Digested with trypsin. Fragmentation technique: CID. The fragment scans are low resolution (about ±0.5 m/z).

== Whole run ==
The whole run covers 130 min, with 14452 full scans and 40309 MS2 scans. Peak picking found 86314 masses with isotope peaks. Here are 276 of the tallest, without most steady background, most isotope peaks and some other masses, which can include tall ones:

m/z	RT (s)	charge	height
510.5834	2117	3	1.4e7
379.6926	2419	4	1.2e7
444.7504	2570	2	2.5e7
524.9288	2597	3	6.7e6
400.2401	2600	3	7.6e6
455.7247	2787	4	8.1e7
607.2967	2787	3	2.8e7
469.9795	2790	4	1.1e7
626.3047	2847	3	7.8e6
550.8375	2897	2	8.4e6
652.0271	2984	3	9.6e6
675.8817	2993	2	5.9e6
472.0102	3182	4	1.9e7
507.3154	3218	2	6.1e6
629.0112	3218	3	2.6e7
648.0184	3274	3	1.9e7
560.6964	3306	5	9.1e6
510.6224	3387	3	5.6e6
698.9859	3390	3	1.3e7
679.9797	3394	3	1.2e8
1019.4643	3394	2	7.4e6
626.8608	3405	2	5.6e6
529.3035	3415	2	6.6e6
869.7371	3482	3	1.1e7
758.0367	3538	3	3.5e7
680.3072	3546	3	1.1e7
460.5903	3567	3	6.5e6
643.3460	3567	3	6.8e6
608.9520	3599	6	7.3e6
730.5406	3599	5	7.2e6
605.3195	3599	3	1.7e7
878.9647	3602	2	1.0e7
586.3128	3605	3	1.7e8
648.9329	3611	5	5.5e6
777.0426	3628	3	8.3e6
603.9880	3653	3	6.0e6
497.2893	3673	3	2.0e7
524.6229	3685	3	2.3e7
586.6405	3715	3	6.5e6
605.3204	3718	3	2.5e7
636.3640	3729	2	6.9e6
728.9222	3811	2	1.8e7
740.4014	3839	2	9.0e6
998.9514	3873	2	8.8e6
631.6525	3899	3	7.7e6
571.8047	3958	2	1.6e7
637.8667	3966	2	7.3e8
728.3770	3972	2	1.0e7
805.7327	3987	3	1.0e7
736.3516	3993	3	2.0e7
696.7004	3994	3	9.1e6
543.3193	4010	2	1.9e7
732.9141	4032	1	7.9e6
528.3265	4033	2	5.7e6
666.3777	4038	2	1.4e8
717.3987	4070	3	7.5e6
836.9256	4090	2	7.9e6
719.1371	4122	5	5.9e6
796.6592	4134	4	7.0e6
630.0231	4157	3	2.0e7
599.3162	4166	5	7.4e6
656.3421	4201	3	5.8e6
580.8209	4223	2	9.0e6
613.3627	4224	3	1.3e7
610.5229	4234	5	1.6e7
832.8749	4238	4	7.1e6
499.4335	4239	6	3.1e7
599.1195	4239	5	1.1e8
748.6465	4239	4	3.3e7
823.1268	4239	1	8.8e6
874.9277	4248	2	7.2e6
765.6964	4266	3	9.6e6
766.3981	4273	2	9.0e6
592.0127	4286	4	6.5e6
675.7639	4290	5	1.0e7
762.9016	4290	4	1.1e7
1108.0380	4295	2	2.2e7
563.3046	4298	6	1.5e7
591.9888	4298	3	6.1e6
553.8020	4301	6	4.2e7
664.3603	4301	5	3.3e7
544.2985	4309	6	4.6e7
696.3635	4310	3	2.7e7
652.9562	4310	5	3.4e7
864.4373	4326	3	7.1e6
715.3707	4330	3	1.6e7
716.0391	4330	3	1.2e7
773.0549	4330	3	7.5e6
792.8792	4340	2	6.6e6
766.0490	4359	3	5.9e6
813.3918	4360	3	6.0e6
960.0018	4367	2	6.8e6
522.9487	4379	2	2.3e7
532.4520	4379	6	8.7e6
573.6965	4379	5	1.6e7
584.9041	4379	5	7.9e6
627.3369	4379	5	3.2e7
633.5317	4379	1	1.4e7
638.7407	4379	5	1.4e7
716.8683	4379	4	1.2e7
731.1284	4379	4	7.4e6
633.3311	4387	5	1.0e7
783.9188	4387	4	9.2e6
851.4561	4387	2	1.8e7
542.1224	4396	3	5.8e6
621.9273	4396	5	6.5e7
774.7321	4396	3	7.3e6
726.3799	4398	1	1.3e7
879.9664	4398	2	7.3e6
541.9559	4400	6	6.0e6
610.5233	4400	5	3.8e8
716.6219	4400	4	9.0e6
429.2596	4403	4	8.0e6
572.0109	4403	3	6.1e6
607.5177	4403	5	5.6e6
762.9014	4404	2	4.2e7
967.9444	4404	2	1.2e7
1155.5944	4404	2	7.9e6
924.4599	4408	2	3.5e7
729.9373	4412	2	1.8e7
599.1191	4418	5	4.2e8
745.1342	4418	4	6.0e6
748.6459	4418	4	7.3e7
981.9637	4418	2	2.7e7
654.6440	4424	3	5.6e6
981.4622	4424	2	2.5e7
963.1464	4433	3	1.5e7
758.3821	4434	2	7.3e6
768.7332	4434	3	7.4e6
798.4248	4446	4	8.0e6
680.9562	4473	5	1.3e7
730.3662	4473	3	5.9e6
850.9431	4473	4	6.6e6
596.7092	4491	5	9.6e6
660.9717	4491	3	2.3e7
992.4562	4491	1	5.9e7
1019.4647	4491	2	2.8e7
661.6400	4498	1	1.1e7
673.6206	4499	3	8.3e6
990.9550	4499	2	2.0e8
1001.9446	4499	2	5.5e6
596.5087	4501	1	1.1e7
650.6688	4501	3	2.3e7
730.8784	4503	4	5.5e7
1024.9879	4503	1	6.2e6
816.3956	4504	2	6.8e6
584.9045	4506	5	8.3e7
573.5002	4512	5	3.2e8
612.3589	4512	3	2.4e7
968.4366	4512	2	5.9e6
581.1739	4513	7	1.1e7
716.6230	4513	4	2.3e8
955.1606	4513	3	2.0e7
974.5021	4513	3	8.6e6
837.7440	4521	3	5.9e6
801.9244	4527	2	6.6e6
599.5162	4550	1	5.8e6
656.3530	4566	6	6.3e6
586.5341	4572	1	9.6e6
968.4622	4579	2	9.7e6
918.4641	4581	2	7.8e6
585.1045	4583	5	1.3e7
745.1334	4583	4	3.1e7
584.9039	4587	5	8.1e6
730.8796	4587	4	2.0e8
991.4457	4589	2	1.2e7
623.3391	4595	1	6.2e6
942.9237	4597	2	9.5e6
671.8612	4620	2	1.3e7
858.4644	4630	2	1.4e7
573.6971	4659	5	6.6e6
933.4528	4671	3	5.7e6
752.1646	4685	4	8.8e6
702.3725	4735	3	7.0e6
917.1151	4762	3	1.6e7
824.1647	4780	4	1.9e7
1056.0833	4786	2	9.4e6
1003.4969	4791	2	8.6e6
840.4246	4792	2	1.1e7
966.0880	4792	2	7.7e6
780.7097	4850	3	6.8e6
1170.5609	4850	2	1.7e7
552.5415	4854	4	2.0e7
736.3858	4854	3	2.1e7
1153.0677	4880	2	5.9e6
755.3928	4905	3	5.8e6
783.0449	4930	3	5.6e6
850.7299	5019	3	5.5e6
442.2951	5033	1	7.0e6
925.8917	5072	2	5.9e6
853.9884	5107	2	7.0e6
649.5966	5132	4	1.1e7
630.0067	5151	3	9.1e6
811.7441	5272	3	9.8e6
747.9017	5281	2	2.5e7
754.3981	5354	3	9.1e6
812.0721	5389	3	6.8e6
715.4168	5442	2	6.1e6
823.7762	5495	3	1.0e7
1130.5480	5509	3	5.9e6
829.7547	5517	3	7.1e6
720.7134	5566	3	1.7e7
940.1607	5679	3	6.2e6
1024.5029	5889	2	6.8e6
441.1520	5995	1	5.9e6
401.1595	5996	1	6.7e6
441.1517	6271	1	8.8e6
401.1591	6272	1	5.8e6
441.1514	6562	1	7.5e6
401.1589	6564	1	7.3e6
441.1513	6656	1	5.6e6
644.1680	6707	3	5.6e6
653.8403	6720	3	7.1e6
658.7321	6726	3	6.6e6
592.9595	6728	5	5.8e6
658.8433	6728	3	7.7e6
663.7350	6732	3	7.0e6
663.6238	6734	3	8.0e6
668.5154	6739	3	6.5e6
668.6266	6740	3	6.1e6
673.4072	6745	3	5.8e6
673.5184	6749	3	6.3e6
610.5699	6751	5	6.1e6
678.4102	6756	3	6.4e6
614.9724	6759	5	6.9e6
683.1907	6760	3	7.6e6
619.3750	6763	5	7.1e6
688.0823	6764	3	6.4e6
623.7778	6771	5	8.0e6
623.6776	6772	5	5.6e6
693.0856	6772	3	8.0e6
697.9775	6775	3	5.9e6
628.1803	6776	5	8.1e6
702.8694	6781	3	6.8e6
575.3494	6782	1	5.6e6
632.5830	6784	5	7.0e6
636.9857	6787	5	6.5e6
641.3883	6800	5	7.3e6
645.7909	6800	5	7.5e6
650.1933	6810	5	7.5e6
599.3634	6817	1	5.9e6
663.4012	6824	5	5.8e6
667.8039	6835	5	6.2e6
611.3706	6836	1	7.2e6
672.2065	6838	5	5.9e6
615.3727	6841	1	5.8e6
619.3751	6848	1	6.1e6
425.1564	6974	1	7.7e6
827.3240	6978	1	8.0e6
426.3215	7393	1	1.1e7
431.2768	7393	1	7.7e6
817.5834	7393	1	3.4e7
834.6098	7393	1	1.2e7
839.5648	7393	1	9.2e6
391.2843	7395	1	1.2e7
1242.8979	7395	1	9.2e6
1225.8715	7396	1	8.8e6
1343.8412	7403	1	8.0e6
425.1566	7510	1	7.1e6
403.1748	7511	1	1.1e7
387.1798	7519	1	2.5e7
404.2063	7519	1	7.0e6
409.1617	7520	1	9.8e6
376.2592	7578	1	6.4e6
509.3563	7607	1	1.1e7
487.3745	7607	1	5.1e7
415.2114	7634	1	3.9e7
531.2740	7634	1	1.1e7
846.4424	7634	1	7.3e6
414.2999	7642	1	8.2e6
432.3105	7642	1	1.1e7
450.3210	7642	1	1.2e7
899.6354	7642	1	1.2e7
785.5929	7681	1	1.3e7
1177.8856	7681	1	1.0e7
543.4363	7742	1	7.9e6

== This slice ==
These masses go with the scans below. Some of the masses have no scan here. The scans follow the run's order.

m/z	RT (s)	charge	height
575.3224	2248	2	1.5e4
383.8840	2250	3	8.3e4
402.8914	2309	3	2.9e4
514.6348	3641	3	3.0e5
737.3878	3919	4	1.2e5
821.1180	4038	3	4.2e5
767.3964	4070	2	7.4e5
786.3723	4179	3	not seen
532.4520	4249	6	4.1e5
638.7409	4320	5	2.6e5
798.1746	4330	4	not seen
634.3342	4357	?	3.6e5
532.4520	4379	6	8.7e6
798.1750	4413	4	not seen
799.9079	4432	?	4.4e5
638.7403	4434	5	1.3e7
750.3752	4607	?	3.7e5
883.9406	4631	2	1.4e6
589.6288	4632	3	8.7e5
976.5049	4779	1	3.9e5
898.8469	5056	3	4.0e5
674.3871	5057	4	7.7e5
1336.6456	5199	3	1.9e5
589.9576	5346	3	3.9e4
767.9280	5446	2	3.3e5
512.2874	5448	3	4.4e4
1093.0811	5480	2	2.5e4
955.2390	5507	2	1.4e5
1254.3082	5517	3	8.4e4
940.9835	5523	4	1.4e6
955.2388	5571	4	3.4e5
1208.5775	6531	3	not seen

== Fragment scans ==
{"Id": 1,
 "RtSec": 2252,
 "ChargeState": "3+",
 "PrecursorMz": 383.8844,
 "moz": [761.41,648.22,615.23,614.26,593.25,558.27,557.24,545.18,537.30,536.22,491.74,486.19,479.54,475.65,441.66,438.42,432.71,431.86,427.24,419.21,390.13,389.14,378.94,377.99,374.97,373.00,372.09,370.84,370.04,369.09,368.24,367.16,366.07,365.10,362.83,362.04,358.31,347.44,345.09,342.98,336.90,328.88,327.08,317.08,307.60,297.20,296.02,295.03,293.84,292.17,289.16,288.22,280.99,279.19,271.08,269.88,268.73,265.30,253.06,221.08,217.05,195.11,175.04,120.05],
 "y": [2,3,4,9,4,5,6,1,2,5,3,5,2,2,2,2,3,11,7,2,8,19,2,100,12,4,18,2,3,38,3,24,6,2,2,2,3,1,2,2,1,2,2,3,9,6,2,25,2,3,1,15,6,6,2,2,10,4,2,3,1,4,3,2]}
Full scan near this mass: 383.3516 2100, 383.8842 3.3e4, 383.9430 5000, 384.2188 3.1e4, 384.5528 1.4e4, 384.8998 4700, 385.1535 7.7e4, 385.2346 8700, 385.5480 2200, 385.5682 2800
Interpretation: IRTDAGFTLR - confident, 99%
Identified fragments:
120.05  Imm-F
175.04  y1
268.73  y4(2+)
279.19  b5(2+)
288.22  y2
297.20  y5(2+)
307.60  b6(2+)
372.09  b7-18(2+) or y3-17
377.99  p-18(3+)
389.14  y3
431.86  b8(2+) or y8-18(2+)
486.19  b4
536.22  y4
537.30  y4 M+1
557.24  b5
593.25  y5
614.26  b6
615.23  b6 M+1

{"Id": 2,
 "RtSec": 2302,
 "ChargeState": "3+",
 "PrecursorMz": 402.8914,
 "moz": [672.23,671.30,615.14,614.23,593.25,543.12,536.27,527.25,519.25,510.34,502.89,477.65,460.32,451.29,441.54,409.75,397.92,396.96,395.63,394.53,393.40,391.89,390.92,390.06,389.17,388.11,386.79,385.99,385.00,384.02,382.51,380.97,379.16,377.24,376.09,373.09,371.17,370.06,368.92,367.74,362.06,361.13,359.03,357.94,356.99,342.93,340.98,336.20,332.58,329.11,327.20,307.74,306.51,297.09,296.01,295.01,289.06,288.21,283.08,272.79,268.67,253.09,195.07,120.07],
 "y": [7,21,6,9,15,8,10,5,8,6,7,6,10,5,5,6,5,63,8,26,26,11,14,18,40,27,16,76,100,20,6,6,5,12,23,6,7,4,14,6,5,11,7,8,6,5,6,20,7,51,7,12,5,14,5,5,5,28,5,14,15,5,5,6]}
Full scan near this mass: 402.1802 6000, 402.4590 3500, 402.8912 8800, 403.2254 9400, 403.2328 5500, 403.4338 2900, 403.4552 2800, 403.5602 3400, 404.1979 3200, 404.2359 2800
Interpretation: [Carbamidomethyl]-IRTDAGFTLR - doubtful, 35%; alternatively IRTD[Carbamidomethyl]AGFTLR - doubtful, 20%
Identified fragments (first sequence):
120.07  Imm-F
268.67  y4(2+)
288.21  y2
297.09  y5(2+)
307.74  b5(2+)
327.20  b2
336.20  b6(2+)
371.17  y3-18
389.17  y3
396.96  p-18(3+)
409.75  b7(2+)
460.32  b8(2+)
536.27  y4
543.12  b4
593.25  y5
614.23  b5
671.30  b6
672.23  b6 M+1

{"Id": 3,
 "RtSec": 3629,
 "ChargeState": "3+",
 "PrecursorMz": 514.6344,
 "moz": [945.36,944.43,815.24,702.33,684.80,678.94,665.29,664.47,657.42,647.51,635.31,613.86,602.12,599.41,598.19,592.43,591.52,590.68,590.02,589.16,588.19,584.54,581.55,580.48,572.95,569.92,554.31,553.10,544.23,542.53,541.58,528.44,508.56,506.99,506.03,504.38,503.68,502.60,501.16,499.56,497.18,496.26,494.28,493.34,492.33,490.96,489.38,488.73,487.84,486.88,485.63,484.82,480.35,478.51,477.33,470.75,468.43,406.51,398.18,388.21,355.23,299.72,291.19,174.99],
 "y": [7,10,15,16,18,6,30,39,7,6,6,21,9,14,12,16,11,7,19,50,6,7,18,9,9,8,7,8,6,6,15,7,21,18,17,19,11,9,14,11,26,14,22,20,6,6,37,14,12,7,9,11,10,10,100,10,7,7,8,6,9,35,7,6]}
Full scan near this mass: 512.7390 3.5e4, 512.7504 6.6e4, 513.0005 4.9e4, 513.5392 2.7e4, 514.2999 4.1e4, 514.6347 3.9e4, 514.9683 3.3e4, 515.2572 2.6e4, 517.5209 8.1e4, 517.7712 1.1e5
Interpretation: [Carbamidomethyl]-RFLDLLEPLGRR - leaning, 80%
Identified fragments:
174.99  y1
299.72  y5(2+)
388.21  y3
477.33  y8(2+)
501.16  y4
508.56  p-18(3+)
589.16  b4
590.02  b4 M+1
591.52  y10(2+)
598.19  y5
664.47  y11(2+)
684.80  b11(2+)
702.33  b5
815.24  b6
944.43  b7
945.36  b7 M+1

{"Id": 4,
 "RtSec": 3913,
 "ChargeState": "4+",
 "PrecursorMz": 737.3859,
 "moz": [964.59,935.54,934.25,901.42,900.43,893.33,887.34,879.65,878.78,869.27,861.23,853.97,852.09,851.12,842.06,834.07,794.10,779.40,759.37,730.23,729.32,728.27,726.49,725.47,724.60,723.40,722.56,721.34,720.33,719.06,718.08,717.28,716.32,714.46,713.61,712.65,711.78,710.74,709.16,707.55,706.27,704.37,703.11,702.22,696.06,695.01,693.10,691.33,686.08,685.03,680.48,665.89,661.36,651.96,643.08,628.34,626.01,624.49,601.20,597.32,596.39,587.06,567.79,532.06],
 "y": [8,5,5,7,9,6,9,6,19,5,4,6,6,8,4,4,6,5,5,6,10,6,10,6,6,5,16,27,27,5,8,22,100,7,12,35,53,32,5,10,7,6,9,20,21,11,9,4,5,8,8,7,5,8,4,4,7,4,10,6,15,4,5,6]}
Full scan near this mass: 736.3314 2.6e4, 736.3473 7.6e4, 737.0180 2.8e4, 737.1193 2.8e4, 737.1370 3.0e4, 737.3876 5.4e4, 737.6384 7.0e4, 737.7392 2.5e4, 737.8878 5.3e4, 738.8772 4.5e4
Interpretation: not identified

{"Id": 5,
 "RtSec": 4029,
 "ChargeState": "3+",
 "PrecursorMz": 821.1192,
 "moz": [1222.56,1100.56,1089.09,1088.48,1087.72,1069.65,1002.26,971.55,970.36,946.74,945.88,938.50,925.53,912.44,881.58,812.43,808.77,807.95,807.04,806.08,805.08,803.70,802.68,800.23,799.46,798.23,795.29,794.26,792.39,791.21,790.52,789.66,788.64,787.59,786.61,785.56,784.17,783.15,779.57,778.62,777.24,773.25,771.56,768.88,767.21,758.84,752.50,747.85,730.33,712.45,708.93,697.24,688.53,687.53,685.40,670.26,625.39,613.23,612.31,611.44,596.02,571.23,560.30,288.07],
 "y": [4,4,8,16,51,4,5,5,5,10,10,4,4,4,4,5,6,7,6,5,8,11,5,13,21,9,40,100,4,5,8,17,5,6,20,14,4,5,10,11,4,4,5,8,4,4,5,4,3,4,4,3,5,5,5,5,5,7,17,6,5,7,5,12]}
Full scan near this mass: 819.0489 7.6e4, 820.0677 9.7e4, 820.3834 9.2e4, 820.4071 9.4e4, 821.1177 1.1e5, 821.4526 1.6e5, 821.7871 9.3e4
Interpretation: [Carbamidomethyl]-ARDIVPGDIVEVAVGDKVPADLR - leaning, 65%; alternatively [Carbamidomethyl]-ARDIVPGDIVEVAVGDKVPADIR - doubtful, 5%
Identified fragments (first sequence):
288.07  y2
571.23  y5
612.31  b5
613.23  b5 M+1
670.26  y6
778.62  y22(3+)
798.23  y7
925.53  y18(2+)
945.88  b18(2+)
970.36  y9
1069.65  y10
1087.72  b21(2+)
1089.09  y21(2+)
1222.56  b11

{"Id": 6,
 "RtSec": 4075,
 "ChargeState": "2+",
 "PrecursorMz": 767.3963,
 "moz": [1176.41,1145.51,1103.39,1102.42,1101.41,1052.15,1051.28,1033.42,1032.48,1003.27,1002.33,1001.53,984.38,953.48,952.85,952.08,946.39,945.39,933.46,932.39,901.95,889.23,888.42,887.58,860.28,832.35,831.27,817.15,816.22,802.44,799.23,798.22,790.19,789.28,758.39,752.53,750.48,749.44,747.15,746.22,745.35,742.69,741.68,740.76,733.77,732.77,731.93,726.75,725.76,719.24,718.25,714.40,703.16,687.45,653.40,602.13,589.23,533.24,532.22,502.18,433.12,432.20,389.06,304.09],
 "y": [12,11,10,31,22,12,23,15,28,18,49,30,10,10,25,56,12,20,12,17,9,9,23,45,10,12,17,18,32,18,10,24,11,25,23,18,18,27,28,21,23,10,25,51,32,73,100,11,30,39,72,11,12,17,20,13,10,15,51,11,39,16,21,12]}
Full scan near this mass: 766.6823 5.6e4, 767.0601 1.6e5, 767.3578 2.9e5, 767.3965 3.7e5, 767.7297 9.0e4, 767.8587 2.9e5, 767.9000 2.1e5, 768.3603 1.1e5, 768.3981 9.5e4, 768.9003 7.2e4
Interpretation: [Carbamidomethyl]-AFLLSGVDELEQR - doubtful, 30%
Identified fragments:
389.06  b3
432.20  y3
502.18  b4
589.23  b5
745.35  b7
758.39  p-18(2+)
789.28  y6
790.19  y6 M+1
888.42  y7
889.23  y7 M+1
945.39  y8
946.39  y8 M+1
1032.48  y9
1033.42  y9 M+1
1102.42  b10
1103.39  b10 M+1
1145.51  y10

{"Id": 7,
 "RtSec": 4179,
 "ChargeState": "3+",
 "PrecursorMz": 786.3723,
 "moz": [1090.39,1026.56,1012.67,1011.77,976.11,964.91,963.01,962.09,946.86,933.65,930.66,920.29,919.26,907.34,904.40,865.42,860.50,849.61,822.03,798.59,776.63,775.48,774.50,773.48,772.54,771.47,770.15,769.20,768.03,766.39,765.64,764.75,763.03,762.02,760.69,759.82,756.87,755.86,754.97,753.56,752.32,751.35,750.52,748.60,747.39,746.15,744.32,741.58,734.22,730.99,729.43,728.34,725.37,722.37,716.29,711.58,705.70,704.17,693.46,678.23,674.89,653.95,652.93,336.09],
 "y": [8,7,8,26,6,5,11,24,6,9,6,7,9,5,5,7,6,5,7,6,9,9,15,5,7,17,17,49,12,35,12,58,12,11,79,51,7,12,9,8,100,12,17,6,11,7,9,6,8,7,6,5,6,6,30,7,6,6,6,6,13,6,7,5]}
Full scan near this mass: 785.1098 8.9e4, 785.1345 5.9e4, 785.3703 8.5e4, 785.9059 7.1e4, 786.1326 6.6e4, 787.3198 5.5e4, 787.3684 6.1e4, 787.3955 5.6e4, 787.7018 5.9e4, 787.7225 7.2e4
Interpretation: [Carbamidomethyl]-YDVGGGERFDSLTDLVEHYK - doubtful, 20%; alternatively YD[Carbamidomethyl]VGGGERFDSLTDLVEHYK - doubtful, 5%
Identified fragments (first sequence):
336.09  b2
674.89  y18(3+)
771.47  y6-17
772.54  y6-17 M+1
933.65  y16(2+)
962.09  y17(2+)
1011.77  y18(2+)

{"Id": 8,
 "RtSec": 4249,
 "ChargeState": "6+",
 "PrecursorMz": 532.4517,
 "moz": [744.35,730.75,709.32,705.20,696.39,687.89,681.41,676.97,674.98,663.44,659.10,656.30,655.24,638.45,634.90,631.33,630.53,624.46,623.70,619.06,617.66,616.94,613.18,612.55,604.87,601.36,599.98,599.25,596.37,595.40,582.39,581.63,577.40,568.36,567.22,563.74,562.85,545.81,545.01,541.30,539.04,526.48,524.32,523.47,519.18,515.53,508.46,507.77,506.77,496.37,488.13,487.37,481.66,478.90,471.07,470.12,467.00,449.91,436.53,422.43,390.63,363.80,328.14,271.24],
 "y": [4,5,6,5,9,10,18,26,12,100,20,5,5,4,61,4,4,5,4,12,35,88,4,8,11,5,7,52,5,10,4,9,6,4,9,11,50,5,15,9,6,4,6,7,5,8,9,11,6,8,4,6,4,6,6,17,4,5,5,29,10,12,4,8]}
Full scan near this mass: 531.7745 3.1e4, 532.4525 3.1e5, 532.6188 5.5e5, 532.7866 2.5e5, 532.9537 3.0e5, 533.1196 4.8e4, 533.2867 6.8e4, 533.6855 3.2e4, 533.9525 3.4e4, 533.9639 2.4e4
Interpretation: VADALANAAGH[Carbamidomethyl]LDDLPGALSALSDLHAHKLR - doubtful, 10%; alternatively VADALANAAGHLDDLPGALSALSDLHAH[Carbamidomethyl]KLR - doubtful, 5%; alternatively VADALANAAGHLDD[Carbamidomethyl]LPGALSALSDLHAHKLR - doubtful, 5%; alternatively VADALANAAGHLDDLPGALSALSDLH[Carbamidomethyl]AHKLR - doubtful, 5%
Identified fragments (first sequence):
470.12  b5
471.07  b5 M+1
541.30  b6
562.85  y16(3+)
581.63  b12(2+)
595.40  y10(2+)
624.46  y5
655.24  b7
696.39  b14(2+)

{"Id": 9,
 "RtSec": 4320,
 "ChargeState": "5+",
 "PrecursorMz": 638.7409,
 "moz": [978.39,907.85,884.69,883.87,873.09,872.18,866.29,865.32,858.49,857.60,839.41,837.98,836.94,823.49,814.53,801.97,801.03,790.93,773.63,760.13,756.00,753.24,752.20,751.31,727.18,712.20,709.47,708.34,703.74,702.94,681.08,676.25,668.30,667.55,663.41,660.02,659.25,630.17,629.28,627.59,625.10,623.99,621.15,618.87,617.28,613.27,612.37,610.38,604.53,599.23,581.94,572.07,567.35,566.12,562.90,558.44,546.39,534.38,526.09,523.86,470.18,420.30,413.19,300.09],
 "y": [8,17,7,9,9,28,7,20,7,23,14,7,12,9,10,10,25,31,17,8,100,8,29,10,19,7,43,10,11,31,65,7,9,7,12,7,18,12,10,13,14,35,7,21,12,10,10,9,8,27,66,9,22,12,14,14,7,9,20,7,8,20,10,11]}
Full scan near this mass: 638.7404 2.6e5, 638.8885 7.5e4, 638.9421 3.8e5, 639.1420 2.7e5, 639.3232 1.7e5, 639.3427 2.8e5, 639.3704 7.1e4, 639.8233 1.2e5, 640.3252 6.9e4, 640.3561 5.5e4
Interpretation: VADALANAAGHLDDLPGALSALSDLHAH[Carbamidomethyl]KLR - doubtful, 25%; alternatively VADALANAAGHLDDLPGALSALSDLHAHK[Carbamidomethyl]LR - doubtful, 5%
Identified fragments (first sequence):
470.18  b5
523.86  y8(2+)
581.94  y16(3+)
610.38  y4
623.99  y10(2+)
663.41  y5-18
681.08  y5
702.94  y12(2+)
708.34  b8-18
823.49  y15(2+)
836.94  b18(2+)
872.18  y16(2+)

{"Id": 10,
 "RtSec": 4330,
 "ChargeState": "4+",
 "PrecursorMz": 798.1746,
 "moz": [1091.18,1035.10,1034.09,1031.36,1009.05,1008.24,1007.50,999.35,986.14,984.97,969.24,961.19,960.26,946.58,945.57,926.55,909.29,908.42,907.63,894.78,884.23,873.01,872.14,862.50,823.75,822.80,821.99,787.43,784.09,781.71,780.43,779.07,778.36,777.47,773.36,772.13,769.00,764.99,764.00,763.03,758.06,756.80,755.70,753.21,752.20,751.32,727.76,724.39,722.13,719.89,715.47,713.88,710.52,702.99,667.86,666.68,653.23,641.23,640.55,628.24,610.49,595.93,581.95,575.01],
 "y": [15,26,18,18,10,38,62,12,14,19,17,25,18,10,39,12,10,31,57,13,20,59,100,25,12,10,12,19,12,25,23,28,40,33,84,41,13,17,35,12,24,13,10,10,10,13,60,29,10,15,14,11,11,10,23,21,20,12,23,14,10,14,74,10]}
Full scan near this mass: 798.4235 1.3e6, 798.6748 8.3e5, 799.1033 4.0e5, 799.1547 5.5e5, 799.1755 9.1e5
Interpretation: VADALANAAGHLDDLPGALSALSDLHAH[Carbamidomethyl]KLR - doubtful, 15%; alternatively VADALANAAGHLDDLPGALSALSDLH[Carbamidomethyl]AHKLR - doubtful, 15%
Identified fragments (first sequence):
581.95  y16(3+)
610.49  y4 or b13(2+)
724.39  b15(2+)
773.36  b16(2+)
823.75  y15(2+)
872.14  y16(2+)
907.63  y26(3+)
945.57  y27(3+)
1007.50  y29(3+)

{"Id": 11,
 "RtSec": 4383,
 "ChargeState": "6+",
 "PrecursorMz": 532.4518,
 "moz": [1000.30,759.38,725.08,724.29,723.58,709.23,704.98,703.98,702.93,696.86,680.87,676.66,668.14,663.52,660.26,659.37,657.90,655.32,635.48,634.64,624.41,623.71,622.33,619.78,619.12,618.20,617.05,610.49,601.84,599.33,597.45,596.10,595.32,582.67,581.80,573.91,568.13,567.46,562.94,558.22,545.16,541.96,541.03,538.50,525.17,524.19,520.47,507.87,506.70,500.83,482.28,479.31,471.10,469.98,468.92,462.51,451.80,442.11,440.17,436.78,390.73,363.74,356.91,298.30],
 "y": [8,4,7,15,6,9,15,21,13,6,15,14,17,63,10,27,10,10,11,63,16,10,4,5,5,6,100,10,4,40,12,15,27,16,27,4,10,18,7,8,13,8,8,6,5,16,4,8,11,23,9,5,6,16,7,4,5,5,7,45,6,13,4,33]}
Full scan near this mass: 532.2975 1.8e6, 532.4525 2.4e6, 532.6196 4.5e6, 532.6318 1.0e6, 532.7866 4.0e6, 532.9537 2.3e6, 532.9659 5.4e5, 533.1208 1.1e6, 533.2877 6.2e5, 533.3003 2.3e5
Interpretation: VADALANAAGHLDDLPGALSALSDLH[Carbamidomethyl]AHKLR - doubtful, 20%; alternatively VADALANAAGHLDDLPGALSALSDLHAH[Carbamidomethyl]KLR - doubtful, 10%; alternatively VADALANAAGHLDDLPGALSALSD[Carbamidomethyl]LHAHKLR - doubtful, 5%
Identified fragments (first sequence):
567.46  y9(2+)
581.80  y16(3+)
610.49  b13(2+)
624.41  y5
655.32  b7
657.90  y18(3+)
668.14  b14(2+)
702.93  y12(2+)
724.29  b15(2+)
759.38  y13(2+)

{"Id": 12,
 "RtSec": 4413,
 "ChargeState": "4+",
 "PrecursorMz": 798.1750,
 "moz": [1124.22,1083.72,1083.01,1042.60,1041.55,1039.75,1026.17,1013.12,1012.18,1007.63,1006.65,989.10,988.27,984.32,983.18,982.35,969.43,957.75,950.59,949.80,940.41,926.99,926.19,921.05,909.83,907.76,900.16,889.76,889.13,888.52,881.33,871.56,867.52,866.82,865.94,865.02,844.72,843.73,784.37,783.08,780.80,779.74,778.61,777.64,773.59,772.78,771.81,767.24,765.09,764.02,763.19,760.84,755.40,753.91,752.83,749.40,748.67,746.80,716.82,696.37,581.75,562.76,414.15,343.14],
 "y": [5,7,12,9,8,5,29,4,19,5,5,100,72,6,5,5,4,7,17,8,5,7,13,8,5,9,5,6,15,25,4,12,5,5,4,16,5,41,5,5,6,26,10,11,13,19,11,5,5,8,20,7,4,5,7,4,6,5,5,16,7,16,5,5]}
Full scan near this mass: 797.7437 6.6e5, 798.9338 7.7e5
Interpretation: [Carbamidomethyl]-VADALANAAGHLDDLPGALSALSDLHAHKLR - doubtful, 20%; alternatively VAD[Carbamidomethyl]ALANAAGHLDDLPGALSALSDLHAHKLR - doubtful, 10%
Identified fragments (first sequence):
343.14  b3
414.15  b4
562.76  y16(3+)
696.37  b14(2+)
752.83  b15(2+)
779.74  y22(3+)
843.73  y16(2+)
865.02  y25(3+)
888.52  y26(3+)
900.16  y17(2+)
957.75  y18(2+)
988.27  y29(3+)
1012.18  y30(3+)

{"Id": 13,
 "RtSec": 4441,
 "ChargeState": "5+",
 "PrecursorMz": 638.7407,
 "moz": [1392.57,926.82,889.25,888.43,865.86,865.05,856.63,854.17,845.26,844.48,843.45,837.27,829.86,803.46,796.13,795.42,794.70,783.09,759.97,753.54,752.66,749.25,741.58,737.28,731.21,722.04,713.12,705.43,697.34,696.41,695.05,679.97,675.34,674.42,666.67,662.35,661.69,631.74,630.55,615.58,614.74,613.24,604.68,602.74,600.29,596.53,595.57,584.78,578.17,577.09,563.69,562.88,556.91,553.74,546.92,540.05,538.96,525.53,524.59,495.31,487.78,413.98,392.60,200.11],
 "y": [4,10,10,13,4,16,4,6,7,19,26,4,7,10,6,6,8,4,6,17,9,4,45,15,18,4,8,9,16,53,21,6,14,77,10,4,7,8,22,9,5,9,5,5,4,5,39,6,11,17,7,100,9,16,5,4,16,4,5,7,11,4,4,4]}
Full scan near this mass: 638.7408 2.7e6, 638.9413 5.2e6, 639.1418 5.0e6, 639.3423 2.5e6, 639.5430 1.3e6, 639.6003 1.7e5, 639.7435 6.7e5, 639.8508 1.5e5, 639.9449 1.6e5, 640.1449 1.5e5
Interpretation: [Carbamidomethyl]-VADALANAAGHLDDLPGALSALSDLHAHKLR - tentative, 55%; alternatively VAD[Carbamidomethyl]ALANAAGHLDDLPGALSALSDLHAHKLR - doubtful, 5%
Identified fragments (first sequence):
200.11  a2
495.31  y8(2+)
538.96  y9(2+)
562.88  y16(3+)
595.57  y10(2+)
674.42  y12(2+)
696.41  b14(2+)
731.21  y13(2+)
752.66  b15(2+)
803.46  y23(3+)
829.86  b17(2+)
843.45  y16(2+)
865.05  y25(3+)
888.43  y26(3+)

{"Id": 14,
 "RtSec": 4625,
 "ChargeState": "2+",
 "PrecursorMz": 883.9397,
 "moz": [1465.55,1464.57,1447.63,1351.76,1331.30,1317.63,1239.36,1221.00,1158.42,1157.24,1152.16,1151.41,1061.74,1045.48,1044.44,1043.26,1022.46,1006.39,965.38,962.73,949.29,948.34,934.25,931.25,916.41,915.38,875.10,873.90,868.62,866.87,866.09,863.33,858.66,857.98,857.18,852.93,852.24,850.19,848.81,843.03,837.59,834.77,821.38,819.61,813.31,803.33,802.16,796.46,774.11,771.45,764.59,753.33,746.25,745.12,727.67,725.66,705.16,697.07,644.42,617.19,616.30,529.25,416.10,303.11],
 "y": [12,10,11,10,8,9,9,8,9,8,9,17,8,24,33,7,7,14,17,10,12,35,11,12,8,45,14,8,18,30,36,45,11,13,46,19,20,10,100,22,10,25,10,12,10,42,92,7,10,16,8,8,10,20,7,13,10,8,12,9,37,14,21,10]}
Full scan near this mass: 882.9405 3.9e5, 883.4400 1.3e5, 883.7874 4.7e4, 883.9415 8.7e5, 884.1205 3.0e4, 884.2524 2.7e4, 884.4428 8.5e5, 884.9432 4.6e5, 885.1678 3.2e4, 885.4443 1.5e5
Interpretation: NFSTC[Carbamidomethyl]LELGESLLQR - confident, 99%
Identified fragments:
303.11  y2
416.10  y3
529.25  y4
616.30  y5
617.19  y5 M+1
705.16  b6-18
753.33  y13(2+)
802.16  y7
803.33  y7 M+1
852.24  b7
875.10  p-18(2+)
915.38  y8
916.41  y8 M+1
948.34  b8-17
949.29  b8-17 M+1
965.38  b8
1022.46  b9
1044.44  y9
1045.48  y9 M+1
1151.41  b10
1317.63  y11
1447.63  b13-17
1464.57  b13

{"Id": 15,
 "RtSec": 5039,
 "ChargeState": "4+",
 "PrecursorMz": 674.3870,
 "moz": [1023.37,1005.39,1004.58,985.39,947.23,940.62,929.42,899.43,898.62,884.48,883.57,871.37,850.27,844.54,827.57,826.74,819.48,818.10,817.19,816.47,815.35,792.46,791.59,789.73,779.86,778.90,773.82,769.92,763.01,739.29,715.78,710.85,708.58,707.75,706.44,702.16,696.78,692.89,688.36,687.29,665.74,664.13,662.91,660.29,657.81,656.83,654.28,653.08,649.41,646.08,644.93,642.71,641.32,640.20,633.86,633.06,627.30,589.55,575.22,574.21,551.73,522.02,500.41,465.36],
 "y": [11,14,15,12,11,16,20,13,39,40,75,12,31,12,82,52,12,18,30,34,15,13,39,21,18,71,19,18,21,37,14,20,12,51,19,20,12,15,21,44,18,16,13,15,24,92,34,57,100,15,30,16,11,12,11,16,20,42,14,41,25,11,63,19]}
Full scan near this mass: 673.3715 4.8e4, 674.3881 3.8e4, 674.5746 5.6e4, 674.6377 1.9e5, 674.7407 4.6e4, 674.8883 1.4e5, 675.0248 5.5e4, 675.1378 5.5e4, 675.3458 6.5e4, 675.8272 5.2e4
Interpretation: EATVTRRELQNLIGAINQLNVLTK - confident, 99%
Identified fragments:
574.21  y5
575.22  y5 M+1
589.55  b16(3+)
642.71  y12(2+)
687.29  y6
688.36  y6 M+1
706.44  b12(2+)
763.01  b13(2+)
778.90  b21(3+)
791.59  b14(2+)
815.35  y7
883.57  b16(2+)
929.42  y8
940.62  b17(2+)
1004.58  b18(2+)

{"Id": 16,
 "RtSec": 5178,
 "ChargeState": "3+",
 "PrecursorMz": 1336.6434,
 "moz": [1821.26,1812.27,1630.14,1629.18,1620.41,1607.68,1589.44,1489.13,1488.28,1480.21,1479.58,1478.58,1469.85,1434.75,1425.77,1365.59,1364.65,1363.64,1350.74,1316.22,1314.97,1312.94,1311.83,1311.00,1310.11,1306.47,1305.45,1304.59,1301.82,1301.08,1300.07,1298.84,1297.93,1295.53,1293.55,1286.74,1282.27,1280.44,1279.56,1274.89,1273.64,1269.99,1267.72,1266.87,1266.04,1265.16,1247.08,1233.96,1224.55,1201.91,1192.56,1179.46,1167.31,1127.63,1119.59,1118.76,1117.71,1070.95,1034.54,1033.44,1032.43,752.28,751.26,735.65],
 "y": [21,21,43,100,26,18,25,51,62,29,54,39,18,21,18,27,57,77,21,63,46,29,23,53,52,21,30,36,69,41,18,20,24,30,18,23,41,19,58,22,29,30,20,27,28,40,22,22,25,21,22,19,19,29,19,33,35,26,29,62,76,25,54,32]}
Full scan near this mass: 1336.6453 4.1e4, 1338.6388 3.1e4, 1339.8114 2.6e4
Interpretation: YLNQDYETLRNEC[Carbamidomethyl]LEAGALFQDPSFPALPSSLGYK isolated at M+1 - leaning, 80%
Identified fragments:
751.26  y7
752.28  y7 M+1
1032.43  y10
1070.95  b18(2+) or y29(3+)
1127.63  b19(2+)
1179.46  y11
1265.16  b21(2+)
1282.27  y34(3+)
1363.64  y13
1364.65  y13 M+1
1478.58  y14
1488.28  b25(2+)
1629.18  b28(2+)
1821.26  b32(2+)

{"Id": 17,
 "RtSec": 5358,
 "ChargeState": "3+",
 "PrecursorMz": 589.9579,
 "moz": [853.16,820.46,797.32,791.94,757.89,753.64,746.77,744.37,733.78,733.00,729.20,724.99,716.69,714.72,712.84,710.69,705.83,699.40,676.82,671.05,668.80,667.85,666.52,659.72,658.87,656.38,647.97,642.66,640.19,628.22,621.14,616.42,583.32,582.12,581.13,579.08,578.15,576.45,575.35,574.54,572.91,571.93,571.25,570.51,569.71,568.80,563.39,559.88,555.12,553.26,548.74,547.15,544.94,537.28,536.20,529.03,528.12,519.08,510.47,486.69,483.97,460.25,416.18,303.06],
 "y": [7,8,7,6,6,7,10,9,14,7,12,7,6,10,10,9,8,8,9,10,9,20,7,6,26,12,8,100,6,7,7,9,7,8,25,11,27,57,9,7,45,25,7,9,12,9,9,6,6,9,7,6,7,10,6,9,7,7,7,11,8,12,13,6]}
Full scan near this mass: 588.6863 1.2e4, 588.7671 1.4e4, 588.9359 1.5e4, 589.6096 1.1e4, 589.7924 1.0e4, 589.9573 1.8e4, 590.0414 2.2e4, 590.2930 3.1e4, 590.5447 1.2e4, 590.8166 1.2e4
Relative to scan 14, this peptide measures about 0.99 Da heavier. The peaks in common include that scan's y2, y3, y5 and y13(2+).
Interpretation: N[Deamidated]FSTC[Carbamidomethyl]LELGESLLQR - tentative, 60%
Identified fragments:
303.06  y2
416.18  y3
483.97  b8(2+)
576.45  b10(2+)
616.42  y5
676.82  b12(2+)
753.64  y13(2+)

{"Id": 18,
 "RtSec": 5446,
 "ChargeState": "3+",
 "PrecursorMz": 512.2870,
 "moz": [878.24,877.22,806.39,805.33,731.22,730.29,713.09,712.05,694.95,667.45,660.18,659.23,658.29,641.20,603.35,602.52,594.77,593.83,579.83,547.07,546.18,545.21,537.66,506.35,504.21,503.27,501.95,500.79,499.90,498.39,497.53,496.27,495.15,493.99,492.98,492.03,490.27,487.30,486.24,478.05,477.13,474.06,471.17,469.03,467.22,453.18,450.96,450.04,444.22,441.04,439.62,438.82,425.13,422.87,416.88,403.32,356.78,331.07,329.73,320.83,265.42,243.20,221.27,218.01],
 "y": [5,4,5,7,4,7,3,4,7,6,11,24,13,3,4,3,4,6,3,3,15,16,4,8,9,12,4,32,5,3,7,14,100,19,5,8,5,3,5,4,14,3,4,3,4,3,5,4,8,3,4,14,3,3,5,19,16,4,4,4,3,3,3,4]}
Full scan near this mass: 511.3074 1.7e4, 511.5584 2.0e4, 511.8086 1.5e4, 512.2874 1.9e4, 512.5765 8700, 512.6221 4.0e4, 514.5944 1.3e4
Interpretation: SNGADLTAFLTLLAK - confident, 99%
Identified fragments:
218.01  y2
331.07  y3
356.78  b8-18(2+)
403.32  y7(2+)
438.82  y8(2+)
444.22  y4
545.21  y5
658.29  y6
659.23  b7
660.18  b7 M+1
730.29  b8
731.22  b8 M+1
805.33  y7
806.39  y7 M+1
877.22  b9

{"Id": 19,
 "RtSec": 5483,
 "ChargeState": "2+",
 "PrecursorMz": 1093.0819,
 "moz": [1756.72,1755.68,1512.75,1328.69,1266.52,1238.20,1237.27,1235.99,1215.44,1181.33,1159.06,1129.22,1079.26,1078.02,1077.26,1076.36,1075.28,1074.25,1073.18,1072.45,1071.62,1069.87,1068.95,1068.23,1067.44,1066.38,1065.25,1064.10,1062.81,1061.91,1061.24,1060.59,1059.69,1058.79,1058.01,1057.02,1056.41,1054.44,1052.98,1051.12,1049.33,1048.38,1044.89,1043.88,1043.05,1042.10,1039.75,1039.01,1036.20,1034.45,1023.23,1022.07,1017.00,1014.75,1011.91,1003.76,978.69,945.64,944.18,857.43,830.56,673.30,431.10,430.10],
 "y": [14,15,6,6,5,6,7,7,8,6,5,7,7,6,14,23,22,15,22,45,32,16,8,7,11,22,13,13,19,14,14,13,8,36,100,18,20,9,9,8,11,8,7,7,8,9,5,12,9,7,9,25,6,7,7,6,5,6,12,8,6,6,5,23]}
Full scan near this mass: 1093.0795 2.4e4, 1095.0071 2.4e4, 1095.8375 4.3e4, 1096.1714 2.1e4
Interpretation: [Carbamidomethyl]-IGNILDLC[Carbamidomethyl]TALSALSGVPADK - doubtful, 25%
Identified fragments:
430.10  y4
431.10  y4 M+1
673.30  y7
857.43  y9
944.18  y10
1328.69  b12
1512.75  b14
1755.68  b17
1756.72  b17 M+1

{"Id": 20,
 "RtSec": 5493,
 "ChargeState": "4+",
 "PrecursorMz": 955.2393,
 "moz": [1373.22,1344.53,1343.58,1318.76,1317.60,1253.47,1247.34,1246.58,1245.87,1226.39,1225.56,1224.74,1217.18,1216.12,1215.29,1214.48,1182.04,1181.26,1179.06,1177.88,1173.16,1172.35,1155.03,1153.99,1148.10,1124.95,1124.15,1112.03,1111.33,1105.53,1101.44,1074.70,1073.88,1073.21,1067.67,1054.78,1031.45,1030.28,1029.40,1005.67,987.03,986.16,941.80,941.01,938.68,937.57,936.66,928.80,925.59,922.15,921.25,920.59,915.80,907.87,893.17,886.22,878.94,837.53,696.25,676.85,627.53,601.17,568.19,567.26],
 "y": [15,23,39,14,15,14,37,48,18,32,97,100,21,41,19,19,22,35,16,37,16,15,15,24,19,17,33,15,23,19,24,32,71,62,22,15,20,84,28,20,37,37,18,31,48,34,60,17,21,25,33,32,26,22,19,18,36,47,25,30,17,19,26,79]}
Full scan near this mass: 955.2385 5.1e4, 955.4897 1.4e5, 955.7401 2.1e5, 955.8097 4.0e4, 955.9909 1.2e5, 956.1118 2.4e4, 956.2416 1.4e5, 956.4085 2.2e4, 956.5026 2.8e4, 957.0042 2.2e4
Interpretation: SSIAELNNNIQSVSDTSSVTFQYLTLLKDM[Carbamidomethyl]WKK - doubtful, 10%; alternatively SSIAELNNNIQSVSDTSSVTFQYLTLLKD[Carbamidomethyl]MWKK - doubtful, 10%; alternatively SSIAELNNNIQSVSDTSSVTFQYLTLLK[Carbamidomethyl]DMWKK - doubtful, 10%; alternatively SSIAELNNNIQSVSDTSSVTFQYLTLLKDMWK[Carbamidomethyl]K - doubtful, 10%
Identified fragments (first sequence):
601.17  b6
837.53  b16(2+)
878.94  y22(3+)
886.22  y13(2+)
936.66  y14(2+)
986.16  y15(2+)
1005.67  y7
1073.21  y17(2+)
1177.88  y30(3+)
1181.26  y19(2+)
1224.74  y20(2+)
1317.60  y22(2+)

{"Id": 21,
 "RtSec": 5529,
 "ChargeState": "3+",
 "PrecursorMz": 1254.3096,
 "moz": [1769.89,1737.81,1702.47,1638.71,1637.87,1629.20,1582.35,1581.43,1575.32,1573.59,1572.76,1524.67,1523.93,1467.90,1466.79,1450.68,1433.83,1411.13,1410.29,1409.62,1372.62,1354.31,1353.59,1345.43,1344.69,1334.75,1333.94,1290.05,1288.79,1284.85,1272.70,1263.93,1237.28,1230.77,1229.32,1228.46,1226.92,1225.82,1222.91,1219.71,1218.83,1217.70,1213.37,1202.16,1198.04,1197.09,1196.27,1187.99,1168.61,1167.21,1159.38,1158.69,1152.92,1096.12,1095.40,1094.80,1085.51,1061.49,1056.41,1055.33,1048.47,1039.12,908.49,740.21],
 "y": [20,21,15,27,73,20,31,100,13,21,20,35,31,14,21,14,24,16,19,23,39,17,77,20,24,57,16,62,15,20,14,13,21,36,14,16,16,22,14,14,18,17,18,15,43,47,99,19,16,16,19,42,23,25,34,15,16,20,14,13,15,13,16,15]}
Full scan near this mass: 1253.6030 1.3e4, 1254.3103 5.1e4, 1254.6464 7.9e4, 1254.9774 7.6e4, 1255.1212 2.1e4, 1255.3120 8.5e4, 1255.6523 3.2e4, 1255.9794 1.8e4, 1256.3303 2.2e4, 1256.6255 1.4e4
Interpretation: SSIAELNNNIQSVSDTSSVTFQYLTLLKDMWKK - fairly confident, 90%
Identified fragments:
1056.41  b10
1061.49  y8
1095.40  y18(2+)
1158.69  y30(3+)
1196.27  y20(2+)
1353.59  y23(2+)
1409.62  y24(2+)
1466.79  y25(2+)
1523.93  y26(2+)
1572.76  b15
1573.59  b15 M+1
1737.81  y30(2+)

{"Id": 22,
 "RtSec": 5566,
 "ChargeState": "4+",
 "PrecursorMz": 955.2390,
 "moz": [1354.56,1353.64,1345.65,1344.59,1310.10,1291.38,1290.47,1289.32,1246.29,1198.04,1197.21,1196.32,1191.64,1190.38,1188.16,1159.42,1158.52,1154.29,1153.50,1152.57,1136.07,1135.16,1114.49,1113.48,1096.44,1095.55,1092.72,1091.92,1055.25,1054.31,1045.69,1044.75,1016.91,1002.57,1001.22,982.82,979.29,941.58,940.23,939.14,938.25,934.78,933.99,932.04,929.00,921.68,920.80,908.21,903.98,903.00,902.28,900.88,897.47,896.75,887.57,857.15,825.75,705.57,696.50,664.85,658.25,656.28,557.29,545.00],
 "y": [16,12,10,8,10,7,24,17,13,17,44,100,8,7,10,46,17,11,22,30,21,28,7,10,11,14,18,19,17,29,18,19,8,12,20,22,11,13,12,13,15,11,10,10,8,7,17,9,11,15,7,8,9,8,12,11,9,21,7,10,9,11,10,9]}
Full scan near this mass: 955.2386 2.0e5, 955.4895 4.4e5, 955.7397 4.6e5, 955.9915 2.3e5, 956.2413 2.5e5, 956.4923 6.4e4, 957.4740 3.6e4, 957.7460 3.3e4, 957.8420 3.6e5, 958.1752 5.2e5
Interpretation: [Carbamidomethyl]-SSIAELNNNIQSVSDTSSVTFQYLTLLKDMWKK - doubtful, 20%; alternatively SSIAE[Carbamidomethyl]LNNNIQSVSDTSSVTFQYLTLLKDMWKK - doubtful, 5%
Identified fragments (first sequence):
658.25  b6
908.21  y14(2+)
1001.22  y16(2+)
1002.57  b19(2+)
1044.75  y17(2+)
1095.55  b10-18 or y18(2+)
1113.48  b10
1114.49  b10 M+1
1135.16  y29(3+)
1152.57  y19(2+)
1196.32  y20(2+)
1289.32  y22(2+)

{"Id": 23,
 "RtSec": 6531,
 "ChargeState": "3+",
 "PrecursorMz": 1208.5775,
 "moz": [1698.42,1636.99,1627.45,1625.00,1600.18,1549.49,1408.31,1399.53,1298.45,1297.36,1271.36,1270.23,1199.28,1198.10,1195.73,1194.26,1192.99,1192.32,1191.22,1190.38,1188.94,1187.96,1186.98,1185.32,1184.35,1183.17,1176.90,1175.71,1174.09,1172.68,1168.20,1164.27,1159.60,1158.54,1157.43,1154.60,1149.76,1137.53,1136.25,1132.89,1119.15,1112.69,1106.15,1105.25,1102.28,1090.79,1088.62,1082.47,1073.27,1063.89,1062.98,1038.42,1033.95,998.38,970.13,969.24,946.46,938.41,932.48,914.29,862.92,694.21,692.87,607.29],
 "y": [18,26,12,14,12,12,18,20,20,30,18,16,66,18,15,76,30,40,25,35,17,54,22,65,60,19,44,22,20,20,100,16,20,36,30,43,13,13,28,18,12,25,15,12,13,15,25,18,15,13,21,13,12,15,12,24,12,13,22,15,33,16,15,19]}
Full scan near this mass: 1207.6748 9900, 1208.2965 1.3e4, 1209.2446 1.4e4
Interpretation: IIDLEEAEDEIEDIQQEITVLSQC[Carbamidomethyl]DSPYVTK isolated at M+1 - leaning, 65%
Identified fragments:
607.29  y5
694.21  y6
969.24  y8
970.13  y8 M+1
998.38  y17(2+)
1112.69  y19(2+)
1154.60  b20-18(2+)
1157.43  b10
1176.90  y20(2+)
1184.35  y10
1297.36  y11
1298.45  y11 M+1
1399.53  b12
1627.45  b14

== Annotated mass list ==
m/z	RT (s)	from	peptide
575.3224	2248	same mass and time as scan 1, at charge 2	IRTDAGFTLR
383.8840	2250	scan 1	IRTDAGFTLR
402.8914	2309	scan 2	[Carbamidomethyl]-IRTDAGFTLR (only a guess)
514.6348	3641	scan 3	[Carbamidomethyl]-RFLDLLEPLGRR (uncertain)
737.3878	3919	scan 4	unassigned
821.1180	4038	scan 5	[Carbamidomethyl]-ARDIVPGDIVEVAVGDKVPADLR (uncertain)
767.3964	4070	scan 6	[Carbamidomethyl]-AFLLSGVDELEQR (only a guess)
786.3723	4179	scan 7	[Carbamidomethyl]-YDVGGGERFDSLTDLVEHYK (only a guess)
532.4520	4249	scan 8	VADALANAAGH[Carbamidomethyl]LDDLPGALSALSDLHAHKLR (only a guess)
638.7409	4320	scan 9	VADALANAAGHLDDLPGALSALSDLHAH[Carbamidomethyl]KLR (only a guess)
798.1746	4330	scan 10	VADALANAAGHLDDLPGALSALSDLHAH[Carbamidomethyl]KLR (only a guess)
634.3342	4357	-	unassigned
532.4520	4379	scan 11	VADALANAAGHLDDLPGALSALSDLH[Carbamidomethyl]AHKLR (only a guess)
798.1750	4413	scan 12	[Carbamidomethyl]-VADALANAAGHLDDLPGALSALSDLHAHKLR (only a guess)
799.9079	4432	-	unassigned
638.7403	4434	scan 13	[Carbamidomethyl]-VADALANAAGHLDDLPGALSALSDLHAHKLR (uncertain)
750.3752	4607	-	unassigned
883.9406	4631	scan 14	NFSTC[Carbamidomethyl]LELGESLLQR
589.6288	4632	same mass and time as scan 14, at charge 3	NFSTC[Carbamidomethyl]LELGESLLQR
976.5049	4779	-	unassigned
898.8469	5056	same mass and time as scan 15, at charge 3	EATVTRRELQNLIGAINQLNVLTK
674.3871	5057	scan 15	EATVTRRELQNLIGAINQLNVLTK
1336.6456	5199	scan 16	YLNQDYETLRNEC[Carbamidomethyl]LEAGALFQDPSFPALPSSLGYK isolated at M+1 (uncertain)
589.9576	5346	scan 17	N[Deamidated]FSTC[Carbamidomethyl]LELGESLLQR (uncertain)
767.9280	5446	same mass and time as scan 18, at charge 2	SNGADLTAFLTLLAK
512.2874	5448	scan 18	SNGADLTAFLTLLAK
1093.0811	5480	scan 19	[Carbamidomethyl]-IGNILDLC[Carbamidomethyl]TALSALSGVPADK (only a guess)
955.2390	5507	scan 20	SSIAELNNNIQSVSDTSSVTFQYLTLLKDM[Carbamidomethyl]WKK (only a guess)
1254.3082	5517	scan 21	SSIAELNNNIQSVSDTSSVTFQYLTLLKDMWKK
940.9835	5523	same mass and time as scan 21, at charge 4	SSIAELNNNIQSVSDTSSVTFQYLTLLKDMWKK
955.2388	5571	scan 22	[Carbamidomethyl]-SSIAELNNNIQSVSDTSSVTFQYLTLLKDMWKK (only a guess)
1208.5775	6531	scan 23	IIDLEEAEDEIEDIQQEITVLSQC[Carbamidomethyl]DSPYVTK isolated at M+1 (uncertain)